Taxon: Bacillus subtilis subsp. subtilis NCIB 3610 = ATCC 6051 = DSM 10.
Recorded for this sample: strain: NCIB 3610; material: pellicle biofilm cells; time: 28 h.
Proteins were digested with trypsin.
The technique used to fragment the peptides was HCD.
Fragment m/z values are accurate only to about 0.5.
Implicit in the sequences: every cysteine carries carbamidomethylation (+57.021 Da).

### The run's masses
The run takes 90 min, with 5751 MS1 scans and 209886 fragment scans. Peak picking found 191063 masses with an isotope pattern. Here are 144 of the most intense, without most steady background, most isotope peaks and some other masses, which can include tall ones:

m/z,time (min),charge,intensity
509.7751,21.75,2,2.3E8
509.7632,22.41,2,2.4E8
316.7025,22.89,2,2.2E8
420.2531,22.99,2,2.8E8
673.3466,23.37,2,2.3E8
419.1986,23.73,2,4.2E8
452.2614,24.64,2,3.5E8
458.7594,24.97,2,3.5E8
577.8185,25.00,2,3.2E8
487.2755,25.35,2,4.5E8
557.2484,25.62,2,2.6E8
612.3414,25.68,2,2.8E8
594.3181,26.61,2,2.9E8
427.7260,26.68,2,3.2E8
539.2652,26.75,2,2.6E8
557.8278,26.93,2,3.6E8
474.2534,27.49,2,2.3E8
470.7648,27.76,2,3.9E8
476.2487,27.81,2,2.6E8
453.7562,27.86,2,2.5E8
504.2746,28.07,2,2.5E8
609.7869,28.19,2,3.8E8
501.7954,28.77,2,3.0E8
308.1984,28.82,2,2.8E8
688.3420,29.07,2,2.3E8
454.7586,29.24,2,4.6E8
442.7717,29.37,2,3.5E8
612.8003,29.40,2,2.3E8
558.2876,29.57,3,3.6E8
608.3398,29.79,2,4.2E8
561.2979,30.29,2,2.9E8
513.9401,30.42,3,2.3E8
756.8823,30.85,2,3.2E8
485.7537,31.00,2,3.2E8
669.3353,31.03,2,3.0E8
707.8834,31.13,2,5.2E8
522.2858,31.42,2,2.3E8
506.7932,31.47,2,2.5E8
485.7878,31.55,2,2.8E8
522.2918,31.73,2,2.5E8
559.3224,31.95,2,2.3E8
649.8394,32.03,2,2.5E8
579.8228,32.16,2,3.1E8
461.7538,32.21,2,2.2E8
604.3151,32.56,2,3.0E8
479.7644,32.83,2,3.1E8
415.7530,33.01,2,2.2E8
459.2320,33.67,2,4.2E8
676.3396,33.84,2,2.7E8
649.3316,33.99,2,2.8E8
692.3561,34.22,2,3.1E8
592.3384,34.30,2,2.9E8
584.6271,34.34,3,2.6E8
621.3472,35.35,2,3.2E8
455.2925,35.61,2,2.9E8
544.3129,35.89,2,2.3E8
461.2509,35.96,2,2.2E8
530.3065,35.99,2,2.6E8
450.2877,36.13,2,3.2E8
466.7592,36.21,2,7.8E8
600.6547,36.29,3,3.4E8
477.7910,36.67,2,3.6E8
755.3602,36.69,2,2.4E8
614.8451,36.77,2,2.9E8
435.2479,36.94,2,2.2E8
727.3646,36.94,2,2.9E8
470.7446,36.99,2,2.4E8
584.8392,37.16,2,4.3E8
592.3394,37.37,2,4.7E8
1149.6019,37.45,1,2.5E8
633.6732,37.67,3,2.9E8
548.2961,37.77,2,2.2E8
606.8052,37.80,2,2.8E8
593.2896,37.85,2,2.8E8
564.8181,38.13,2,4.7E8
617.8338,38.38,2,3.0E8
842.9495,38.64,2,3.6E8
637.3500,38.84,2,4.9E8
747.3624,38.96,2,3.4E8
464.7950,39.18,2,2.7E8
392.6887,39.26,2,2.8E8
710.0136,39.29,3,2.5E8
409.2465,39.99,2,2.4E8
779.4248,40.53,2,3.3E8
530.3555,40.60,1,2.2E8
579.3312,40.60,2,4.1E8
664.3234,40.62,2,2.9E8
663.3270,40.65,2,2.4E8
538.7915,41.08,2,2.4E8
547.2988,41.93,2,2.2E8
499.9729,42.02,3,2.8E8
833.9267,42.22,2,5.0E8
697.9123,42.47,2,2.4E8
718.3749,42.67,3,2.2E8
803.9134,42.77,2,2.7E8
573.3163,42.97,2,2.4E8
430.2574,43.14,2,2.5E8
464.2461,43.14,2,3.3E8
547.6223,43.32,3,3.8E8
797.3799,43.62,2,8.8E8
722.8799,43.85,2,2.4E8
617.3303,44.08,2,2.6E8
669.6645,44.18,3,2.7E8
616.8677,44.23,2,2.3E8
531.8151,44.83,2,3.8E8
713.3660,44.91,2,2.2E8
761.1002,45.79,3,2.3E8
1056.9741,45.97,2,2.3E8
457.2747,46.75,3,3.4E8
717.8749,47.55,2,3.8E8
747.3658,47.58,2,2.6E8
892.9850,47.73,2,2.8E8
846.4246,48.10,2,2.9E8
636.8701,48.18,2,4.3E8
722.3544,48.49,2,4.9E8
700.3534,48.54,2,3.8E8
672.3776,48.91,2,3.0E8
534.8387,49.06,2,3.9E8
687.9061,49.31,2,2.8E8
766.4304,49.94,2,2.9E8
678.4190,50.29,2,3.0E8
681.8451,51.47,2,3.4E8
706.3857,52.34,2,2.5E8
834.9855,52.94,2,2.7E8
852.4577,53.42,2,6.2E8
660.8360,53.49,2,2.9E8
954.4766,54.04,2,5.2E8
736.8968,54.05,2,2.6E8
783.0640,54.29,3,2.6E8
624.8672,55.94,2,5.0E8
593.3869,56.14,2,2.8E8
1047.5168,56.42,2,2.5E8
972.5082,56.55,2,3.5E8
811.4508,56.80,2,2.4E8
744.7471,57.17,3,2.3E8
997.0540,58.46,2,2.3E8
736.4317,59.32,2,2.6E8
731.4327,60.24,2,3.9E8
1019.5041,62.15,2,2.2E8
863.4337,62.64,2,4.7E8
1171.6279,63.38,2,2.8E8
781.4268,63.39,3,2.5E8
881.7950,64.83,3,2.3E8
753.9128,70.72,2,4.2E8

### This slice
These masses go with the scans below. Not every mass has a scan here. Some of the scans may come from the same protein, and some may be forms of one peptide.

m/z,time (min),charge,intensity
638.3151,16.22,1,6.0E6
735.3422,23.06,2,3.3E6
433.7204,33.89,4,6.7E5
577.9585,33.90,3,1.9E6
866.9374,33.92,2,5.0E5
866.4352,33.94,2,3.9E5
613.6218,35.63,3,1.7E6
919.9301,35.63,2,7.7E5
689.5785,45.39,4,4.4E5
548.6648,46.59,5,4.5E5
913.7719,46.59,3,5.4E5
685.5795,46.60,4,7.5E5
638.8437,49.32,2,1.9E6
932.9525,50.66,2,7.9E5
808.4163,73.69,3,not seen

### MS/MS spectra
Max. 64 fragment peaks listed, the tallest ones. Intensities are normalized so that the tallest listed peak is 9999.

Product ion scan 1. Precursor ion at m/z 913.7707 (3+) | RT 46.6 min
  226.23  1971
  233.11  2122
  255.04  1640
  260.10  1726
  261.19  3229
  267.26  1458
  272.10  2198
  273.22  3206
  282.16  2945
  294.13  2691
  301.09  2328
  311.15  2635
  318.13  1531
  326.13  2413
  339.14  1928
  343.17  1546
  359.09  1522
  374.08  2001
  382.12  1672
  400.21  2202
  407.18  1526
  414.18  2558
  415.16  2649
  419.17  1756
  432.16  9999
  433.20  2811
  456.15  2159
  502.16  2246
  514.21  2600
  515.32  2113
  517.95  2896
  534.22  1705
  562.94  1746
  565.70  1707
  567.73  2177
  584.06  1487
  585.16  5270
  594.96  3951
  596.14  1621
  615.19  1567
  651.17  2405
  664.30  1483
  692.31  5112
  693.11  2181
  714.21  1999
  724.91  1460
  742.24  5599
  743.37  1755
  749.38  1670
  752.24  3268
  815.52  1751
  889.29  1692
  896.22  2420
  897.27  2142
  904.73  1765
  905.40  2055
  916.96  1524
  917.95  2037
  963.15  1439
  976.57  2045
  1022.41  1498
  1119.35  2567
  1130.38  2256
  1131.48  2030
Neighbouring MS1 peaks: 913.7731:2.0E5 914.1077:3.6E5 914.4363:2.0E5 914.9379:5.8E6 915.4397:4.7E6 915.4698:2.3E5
Assignment: MYHYFYGPALIPYFSHTHNPQR
Reliability: 99%
Next best: none found
Protein: Uncharacterized protein YjdH (yjdH, O31649)
Identified fragments:
m/z 382.12: y3-18
m/z 400.21: y3
m/z 414.18: b3-18
m/z 432.16: b3
m/z 433.20: b3 iso1
m/z 514.21: y4
m/z 565.70: b9^2+
m/z 594.96: b4
m/z 596.14: b4 iso1
m/z 651.17: y5
m/z 692.31: y11^2+
m/z 742.24: b5
m/z 743.37: b5 iso1
m/z 752.24: y6
m/z 889.29: y7 or y15^2+
m/z 905.40: b6
m/z 916.96: b15-18^2+
m/z 917.95: y16^2+
m/z 976.57: y8
m/z 1130.38: b9
m/z 1131.48: b9 iso1

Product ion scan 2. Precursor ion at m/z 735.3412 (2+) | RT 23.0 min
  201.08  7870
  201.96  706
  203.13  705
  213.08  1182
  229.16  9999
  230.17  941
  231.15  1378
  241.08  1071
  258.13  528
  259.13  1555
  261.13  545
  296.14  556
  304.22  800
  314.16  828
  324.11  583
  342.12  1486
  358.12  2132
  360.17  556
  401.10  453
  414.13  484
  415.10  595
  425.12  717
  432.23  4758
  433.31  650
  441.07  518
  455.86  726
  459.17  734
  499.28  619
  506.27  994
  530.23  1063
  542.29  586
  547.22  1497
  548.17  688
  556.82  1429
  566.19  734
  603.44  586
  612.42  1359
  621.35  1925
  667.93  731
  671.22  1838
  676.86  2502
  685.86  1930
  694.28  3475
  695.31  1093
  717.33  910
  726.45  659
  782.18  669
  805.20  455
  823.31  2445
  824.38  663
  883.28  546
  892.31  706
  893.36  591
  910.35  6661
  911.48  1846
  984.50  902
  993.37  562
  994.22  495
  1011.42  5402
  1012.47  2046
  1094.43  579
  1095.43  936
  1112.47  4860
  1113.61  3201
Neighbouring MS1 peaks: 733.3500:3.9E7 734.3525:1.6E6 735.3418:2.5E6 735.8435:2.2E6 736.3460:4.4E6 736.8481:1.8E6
Assignment: unassigned

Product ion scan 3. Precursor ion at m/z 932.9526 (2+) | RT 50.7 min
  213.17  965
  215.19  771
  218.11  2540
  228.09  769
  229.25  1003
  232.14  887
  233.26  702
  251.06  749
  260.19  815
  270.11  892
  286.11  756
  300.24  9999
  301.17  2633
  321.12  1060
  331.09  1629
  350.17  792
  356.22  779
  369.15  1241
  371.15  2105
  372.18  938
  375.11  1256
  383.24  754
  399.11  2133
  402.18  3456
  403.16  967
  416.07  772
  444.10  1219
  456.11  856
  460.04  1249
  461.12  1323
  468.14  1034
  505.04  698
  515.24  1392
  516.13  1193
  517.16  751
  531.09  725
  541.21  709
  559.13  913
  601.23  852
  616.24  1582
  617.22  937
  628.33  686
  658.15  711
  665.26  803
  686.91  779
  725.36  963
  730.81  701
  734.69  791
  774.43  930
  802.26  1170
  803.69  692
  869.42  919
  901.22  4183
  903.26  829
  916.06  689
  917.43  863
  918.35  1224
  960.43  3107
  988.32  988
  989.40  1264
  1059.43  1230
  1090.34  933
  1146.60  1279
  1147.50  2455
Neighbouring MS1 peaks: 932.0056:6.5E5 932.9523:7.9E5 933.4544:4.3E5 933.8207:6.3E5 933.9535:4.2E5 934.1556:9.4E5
Assignment: ALDVCCGTADWTIALAK
Reliability: 99%
Next best: none found
Protein: Demethylmenaquinone methyltransferase (menG, P31113)
Identified fragments:
m/z 218.11: y2
m/z 300.24: b3
m/z 331.09: y3
m/z 371.15: a4
m/z 399.11: b4
m/z 402.18: y4
m/z 403.16: y4 iso1
m/z 515.24: y5
m/z 531.09: a5
m/z 541.21: b5-18
m/z 559.13: b5
m/z 616.24: y6
m/z 802.26: y7
m/z 917.43: y8
m/z 988.32: y9
m/z 1146.60: y11

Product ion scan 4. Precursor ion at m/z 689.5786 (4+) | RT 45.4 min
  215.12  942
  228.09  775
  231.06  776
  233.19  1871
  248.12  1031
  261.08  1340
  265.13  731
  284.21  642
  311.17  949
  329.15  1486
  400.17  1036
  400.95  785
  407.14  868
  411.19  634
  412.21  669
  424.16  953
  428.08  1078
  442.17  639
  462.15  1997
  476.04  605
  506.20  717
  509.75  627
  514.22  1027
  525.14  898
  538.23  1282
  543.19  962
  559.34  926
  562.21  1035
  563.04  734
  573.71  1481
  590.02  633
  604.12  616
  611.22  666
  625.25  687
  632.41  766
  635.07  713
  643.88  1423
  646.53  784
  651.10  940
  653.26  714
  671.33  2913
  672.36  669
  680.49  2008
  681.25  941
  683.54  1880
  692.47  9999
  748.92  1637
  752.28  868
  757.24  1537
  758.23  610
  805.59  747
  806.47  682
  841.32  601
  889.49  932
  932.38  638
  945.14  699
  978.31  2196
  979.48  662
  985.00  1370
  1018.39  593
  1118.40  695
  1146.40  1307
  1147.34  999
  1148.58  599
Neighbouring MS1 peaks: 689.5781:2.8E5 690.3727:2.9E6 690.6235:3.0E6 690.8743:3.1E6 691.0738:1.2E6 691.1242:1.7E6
Relative to scan 1, the neutral mass is about 16.00 Da heavier. Recurring here: that scan's y3, y4, y6 and y11^2+. Moved by the same mass, divided by the ion's charge: scan 1's b4 to 611.22, b9 to 1146.40, b9^2+ to 573.71.
Assignment: M[+15.9949]YHYFYGPALIPYFSHTHNPQR
Reliability: 99%
Next best: none found
Protein: Uncharacterized protein YjdH (yjdH, O31649)
Identified fragments:
m/z 311.17: b2
m/z 400.17: y3
m/z 462.15: y11^3+
m/z 514.22: y4
m/z 538.23: b8^2+
m/z 562.21: y9^2+
m/z 573.71: b9^2+
m/z 611.22: b4
m/z 643.88: y10^2+
m/z 692.47: y11^2+
m/z 748.92: y12^2+
m/z 752.28: y6
m/z 805.59: y13^2+
m/z 889.49: y15^2+ or y7
m/z 978.31: b7
m/z 979.48: b7 iso1
m/z 1118.40: a9
m/z 1146.40: b9
m/z 1147.34: b9 iso1

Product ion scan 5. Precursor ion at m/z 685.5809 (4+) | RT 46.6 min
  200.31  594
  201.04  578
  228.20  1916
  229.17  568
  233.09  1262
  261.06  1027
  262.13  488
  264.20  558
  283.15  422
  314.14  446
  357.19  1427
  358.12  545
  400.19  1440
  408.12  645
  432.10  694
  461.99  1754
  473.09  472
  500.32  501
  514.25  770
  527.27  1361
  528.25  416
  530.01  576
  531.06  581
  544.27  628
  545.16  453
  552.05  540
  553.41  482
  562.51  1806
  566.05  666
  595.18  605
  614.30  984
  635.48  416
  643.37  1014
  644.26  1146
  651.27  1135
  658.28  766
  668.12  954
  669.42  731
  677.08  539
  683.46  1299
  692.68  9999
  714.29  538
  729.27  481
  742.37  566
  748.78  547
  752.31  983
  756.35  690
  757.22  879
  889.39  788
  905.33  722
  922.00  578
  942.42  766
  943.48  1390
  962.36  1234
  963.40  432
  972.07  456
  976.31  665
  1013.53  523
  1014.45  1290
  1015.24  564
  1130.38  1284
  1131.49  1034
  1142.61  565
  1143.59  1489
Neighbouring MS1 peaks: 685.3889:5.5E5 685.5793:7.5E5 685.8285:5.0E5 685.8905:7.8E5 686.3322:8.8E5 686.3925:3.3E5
Same neutral mass as scan 1, at another charge and at about the same time. The peaks in common include that scan's b5, b6, b9, y3, y4, y5, y6 and y11^2+.
Assignment: MYHYFYGPALIPYFSHTHNPQR
Reliability: 99%
Next best: none found
Protein: Uncharacterized protein YjdH (yjdH, O31649)
Identified fragments:
m/z 400.19: y3
m/z 432.10: b3
m/z 461.99: y11^3+
m/z 514.25: y4
m/z 562.51: y9^2+
m/z 595.18: b4
m/z 644.26: y10^2+
m/z 651.27: y5
m/z 683.46: y11-18^2+
m/z 692.68: y11^2+
m/z 714.29: a5
m/z 742.37: b5
m/z 748.78: y12^2+
m/z 752.31: y6
m/z 905.33: b6
m/z 962.36: b7
m/z 963.40: b7 iso1
m/z 1130.38: b9
m/z 1131.49: b9 iso1

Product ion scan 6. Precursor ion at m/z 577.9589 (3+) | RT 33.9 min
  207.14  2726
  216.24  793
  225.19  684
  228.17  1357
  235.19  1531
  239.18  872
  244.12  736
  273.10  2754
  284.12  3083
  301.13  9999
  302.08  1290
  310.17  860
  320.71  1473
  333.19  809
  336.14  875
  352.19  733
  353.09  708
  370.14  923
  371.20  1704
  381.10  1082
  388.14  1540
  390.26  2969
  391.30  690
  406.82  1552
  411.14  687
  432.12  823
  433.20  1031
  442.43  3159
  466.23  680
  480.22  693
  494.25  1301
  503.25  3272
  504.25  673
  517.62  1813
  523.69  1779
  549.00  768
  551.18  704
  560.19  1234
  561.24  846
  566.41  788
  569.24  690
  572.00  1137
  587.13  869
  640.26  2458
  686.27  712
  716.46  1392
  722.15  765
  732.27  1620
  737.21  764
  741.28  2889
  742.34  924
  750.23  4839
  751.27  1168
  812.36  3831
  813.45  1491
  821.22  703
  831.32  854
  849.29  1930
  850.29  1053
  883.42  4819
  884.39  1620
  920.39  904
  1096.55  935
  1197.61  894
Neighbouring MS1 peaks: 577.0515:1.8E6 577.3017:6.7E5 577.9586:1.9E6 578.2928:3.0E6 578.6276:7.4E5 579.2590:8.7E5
Assignment: YHSFTGGVAATHIGWK
Reliability: 99%
Next best: none found
Protein: Demethylmenaquinone methyltransferase (menG, P31113)
Identified fragments:
m/z 273.10: a2
m/z 301.13: b2
m/z 320.71: y5^2+
m/z 333.19: y2
m/z 370.14: b3-18
m/z 371.20: y6^2+
m/z 388.14: b3
m/z 390.26: y3
m/z 391.30: y3 iso1
m/z 406.82: y7^2+
m/z 433.20: y8-18^2+
m/z 442.43: y8^2+
m/z 503.25: y4
m/z 504.25: y4 iso1
m/z 549.00: y11^2+
m/z 572.00: parent-18^3+
m/z 640.26: y5
m/z 716.46: y14^2+
m/z 732.27: b7-18
m/z 741.28: y6
m/z 742.34: y6 iso1
m/z 750.23: b7
m/z 751.27: b7 iso1
m/z 812.36: y7
m/z 813.45: y7 iso1
m/z 831.32: b8-18
m/z 849.29: b8
m/z 850.29: b8 iso1
m/z 883.42: y8
m/z 884.39: y8 iso1
m/z 920.39: b9
m/z 1096.55: y11
m/z 1197.61: y12

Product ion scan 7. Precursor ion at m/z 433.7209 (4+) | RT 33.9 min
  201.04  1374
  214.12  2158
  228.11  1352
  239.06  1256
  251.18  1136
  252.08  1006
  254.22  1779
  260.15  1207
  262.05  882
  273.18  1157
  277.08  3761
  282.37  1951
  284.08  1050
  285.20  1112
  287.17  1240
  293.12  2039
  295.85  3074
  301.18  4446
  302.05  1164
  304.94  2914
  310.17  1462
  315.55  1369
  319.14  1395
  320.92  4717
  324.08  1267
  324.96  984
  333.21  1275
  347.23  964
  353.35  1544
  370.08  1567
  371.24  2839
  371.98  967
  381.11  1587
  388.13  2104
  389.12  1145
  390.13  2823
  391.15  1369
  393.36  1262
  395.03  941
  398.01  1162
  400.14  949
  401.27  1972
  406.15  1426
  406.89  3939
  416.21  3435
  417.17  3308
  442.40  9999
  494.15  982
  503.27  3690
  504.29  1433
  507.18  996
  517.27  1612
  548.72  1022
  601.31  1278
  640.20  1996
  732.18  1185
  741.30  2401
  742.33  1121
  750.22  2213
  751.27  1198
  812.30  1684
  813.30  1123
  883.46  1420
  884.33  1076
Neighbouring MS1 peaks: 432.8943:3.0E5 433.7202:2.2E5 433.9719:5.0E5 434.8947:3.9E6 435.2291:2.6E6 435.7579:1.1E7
The same neutral mass as scan 6, at another charge and at about the same time. Recurring here: that scan's y5, y5^2+, y6, y7, y7^2+, y8, y8^2+ and y11^2+.
Assignment: YHSFTGGVAATHIGWK
Reliability: 99%
Next best: none found
Protein: Demethylmenaquinone methyltransferase (menG, P31113)
Identified fragments:
m/z 301.18: b2
m/z 320.92: y5^2+
m/z 333.21: y2
m/z 347.23: b6^2+ or y10^3+
m/z 370.08: b3-18
m/z 388.13: b3
m/z 390.13: y3
m/z 406.89: y7^2+
m/z 416.21: b8-18^2+
m/z 442.40: y8^2+
m/z 503.27: y4
m/z 504.29: y4 iso1
m/z 548.72: y11^2+
m/z 640.20: y5
m/z 732.18: b7-18
m/z 741.30: y6
m/z 742.33: y6 iso1
m/z 750.22: b7
m/z 751.27: b7 iso1
m/z 812.30: y7
m/z 813.30: y7 iso1
m/z 883.46: y8

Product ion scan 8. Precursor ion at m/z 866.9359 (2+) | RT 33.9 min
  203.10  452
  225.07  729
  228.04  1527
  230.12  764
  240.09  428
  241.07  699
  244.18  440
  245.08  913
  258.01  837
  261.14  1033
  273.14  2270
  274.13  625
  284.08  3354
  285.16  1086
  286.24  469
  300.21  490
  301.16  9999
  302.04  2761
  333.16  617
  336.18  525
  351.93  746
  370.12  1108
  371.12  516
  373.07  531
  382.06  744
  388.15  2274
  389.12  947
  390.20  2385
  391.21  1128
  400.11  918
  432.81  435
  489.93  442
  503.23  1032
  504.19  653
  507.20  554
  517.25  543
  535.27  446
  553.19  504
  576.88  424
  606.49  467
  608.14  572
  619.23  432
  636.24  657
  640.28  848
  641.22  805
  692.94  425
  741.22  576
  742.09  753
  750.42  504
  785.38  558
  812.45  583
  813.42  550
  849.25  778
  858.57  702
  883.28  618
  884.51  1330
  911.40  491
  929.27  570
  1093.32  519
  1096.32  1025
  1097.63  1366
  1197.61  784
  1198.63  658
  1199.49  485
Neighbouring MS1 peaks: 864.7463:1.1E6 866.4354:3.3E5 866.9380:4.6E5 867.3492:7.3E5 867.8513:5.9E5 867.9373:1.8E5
Assignment: YHSFTGGVAATHIGWK as its M+1 isotope
Reliability: 99%
Next best: none found
Protein: Demethylmenaquinone methyltransferase (menG, P31113)
Identified fragments:
m/z 273.14: a2
m/z 284.08: b2-17
m/z 301.16: b2
m/z 333.16: y2
m/z 370.12: b3-18
m/z 373.07: y3-17
m/z 388.15: b3
m/z 390.20: y3
m/z 503.23: y4
m/z 507.20: a4
m/z 517.25: b4-18
m/z 535.27: b4
m/z 608.14: a5
m/z 636.24: b5
m/z 640.28: y5
m/z 741.22: y6
m/z 750.42: b7
m/z 812.45: y7
m/z 849.25: b8
m/z 1197.61: y12
m/z 1198.63: y12 iso1

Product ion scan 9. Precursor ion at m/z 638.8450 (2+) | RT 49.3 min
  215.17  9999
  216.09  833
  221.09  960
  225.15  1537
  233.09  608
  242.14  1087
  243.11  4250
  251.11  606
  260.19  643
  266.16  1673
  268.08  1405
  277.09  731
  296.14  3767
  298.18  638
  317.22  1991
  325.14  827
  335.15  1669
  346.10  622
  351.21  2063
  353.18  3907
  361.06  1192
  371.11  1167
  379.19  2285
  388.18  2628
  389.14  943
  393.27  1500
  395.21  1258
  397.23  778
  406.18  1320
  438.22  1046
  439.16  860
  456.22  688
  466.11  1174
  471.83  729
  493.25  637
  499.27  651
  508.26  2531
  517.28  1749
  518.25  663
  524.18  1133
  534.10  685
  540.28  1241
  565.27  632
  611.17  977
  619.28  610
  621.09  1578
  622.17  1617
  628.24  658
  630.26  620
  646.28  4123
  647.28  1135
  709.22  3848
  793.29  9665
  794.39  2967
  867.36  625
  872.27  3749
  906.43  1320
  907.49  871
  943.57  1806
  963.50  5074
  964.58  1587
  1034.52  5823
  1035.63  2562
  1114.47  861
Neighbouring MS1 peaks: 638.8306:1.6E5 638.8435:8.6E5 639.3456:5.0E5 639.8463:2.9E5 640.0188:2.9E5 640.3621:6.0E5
Assignment: ELAGLFEEAGLK
Reliability: 99%
Next best: none found
Protein: Demethylmenaquinone methyltransferase (menG, P31113)
Identified fragments:
m/z 215.17: a2
m/z 225.15: b2-18
m/z 242.14: y2-18
m/z 243.11: b2
m/z 260.19: y2
m/z 296.14: b3-18
m/z 317.22: y3
m/z 353.18: b4-18
m/z 371.11: b4
m/z 388.18: y4
m/z 389.14: y4 iso1
m/z 397.23: y7^2+
m/z 456.22: a5
m/z 499.27: y5-18
m/z 517.28: y5
m/z 518.25: y5 iso1
m/z 565.27: y11-18^2+
m/z 628.24: y6-18
m/z 646.28: y6
m/z 647.28: y6 iso1
m/z 793.29: y7
m/z 794.39: y7 iso1
m/z 906.43: y8
m/z 907.49: y8 iso1
m/z 963.50: y9
m/z 964.58: y9 iso1
m/z 1034.52: y10
m/z 1035.63: y10 iso1

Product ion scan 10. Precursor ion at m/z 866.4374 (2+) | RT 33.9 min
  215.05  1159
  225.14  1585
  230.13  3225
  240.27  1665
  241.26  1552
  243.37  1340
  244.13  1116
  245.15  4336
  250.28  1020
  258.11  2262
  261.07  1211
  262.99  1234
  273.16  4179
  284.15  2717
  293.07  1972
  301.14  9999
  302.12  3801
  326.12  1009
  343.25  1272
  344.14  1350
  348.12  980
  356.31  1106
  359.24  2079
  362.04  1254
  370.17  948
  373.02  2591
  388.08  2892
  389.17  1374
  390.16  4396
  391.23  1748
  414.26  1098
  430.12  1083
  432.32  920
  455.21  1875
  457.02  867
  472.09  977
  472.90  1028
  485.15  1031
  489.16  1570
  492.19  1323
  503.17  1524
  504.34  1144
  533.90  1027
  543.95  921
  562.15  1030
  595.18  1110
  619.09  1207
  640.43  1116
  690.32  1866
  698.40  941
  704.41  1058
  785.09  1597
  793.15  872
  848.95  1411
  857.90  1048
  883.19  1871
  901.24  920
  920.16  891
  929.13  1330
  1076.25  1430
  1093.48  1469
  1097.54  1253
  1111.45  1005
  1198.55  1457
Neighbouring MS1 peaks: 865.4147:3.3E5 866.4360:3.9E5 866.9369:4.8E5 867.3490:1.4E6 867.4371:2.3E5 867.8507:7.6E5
The same neutral mass as scan 6, in a different charge state and at about the same time. The peaks in common include that scan's b2, b3, y3, y4 and y5.
Assignment: YHSFTGGVAATHIGWK
Reliability: 99%
Next best: none found
Protein: Demethylmenaquinone methyltransferase (menG, P31113)
Identified fragments:
m/z 273.16: a2
m/z 301.14: b2
m/z 370.17: b3-18
m/z 388.08: b3
m/z 390.16: y3
m/z 485.15: y4-18
m/z 503.17: y4
m/z 640.43: y5
m/z 785.09: y15^2+

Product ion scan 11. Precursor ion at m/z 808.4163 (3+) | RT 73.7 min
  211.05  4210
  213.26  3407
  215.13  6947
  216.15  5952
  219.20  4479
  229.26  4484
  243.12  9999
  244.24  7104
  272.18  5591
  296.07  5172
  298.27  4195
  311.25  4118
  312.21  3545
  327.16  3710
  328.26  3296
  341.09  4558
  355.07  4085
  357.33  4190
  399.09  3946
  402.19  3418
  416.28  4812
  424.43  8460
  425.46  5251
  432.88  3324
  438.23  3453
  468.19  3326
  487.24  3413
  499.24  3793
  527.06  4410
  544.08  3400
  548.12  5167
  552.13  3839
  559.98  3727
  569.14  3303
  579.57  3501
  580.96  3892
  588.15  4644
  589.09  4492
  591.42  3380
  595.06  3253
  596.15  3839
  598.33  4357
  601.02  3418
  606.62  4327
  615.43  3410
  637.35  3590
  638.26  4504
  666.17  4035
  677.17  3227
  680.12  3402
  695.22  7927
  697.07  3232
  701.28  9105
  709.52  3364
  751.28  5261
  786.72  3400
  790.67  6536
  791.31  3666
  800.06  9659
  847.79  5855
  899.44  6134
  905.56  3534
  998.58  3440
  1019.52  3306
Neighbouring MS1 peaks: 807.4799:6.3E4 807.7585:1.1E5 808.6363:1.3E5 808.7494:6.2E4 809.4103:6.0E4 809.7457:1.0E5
Assignment: no confident match

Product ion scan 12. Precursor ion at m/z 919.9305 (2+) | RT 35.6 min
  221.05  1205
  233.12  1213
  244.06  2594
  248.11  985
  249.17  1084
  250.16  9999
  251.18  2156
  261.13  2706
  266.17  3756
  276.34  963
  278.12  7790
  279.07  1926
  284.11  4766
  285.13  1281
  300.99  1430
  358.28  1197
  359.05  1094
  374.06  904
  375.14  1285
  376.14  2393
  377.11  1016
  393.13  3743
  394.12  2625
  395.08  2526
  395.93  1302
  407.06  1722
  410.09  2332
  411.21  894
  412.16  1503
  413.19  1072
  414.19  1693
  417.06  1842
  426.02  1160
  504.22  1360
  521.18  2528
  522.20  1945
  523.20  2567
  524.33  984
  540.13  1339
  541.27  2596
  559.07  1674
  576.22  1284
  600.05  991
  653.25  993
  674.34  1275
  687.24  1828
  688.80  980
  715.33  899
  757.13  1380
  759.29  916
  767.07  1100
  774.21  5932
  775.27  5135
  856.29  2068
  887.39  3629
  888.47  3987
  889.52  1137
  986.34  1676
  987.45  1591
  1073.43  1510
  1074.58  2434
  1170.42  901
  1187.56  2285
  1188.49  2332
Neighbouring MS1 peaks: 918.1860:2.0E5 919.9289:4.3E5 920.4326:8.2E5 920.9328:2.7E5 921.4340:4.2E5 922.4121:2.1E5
Assignment: NYDQMNSVISFQQHK
Reliability: 99%
Next best: none found
Protein: Demethylmenaquinone methyltransferase (menG, P31113)
Identified fragments:
m/z 250.16: a2
m/z 261.13: b2-17
m/z 266.17: y2-18
m/z 278.12: b2
m/z 284.11: y2
m/z 375.14: b3-18
m/z 376.14: b3-17
m/z 393.13: b3
m/z 412.16: y3
m/z 521.18: b4
m/z 523.20: y4-17
m/z 524.33: y4-17 iso1
m/z 540.13: y4
m/z 687.24: y5
m/z 774.21: y6
m/z 887.39: y7
m/z 986.34: y8
m/z 1073.43: y9
m/z 1187.56: y10

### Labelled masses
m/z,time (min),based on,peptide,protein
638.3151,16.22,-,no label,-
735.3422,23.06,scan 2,no label,-
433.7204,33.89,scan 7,YHSFTGGVAATHIGWK,menG
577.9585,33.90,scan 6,YHSFTGGVAATHIGWK,menG
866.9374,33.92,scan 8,YHSFTGGVAATHIGWK as its M+1 isotope,menG
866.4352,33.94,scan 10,YHSFTGGVAATHIGWK,menG
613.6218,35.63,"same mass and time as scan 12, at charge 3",NYDQMNSVISFQQHK,menG
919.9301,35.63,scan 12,NYDQMNSVISFQQHK,menG
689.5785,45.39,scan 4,M[+15.9949]YHYFYGPALIPYFSHTHNPQR,yjdH
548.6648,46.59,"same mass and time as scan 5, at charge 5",MYHYFYGPALIPYFSHTHNPQR,yjdH
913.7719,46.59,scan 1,MYHYFYGPALIPYFSHTHNPQR,yjdH
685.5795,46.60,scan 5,MYHYFYGPALIPYFSHTHNPQR,yjdH
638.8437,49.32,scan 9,ELAGLFEEAGLK,menG
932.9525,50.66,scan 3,ALDVCCGTADWTIALAK,menG
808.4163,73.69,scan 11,no label,-

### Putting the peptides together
- Scans 3, 6, 7, 8, 9, 10 and 12: 4 peptides of Demethylmenaquinone methyltransferase (menG, P31113). These scans cover residues 19-33, 51-67, 203-214 and 218-233 of its 233 residues.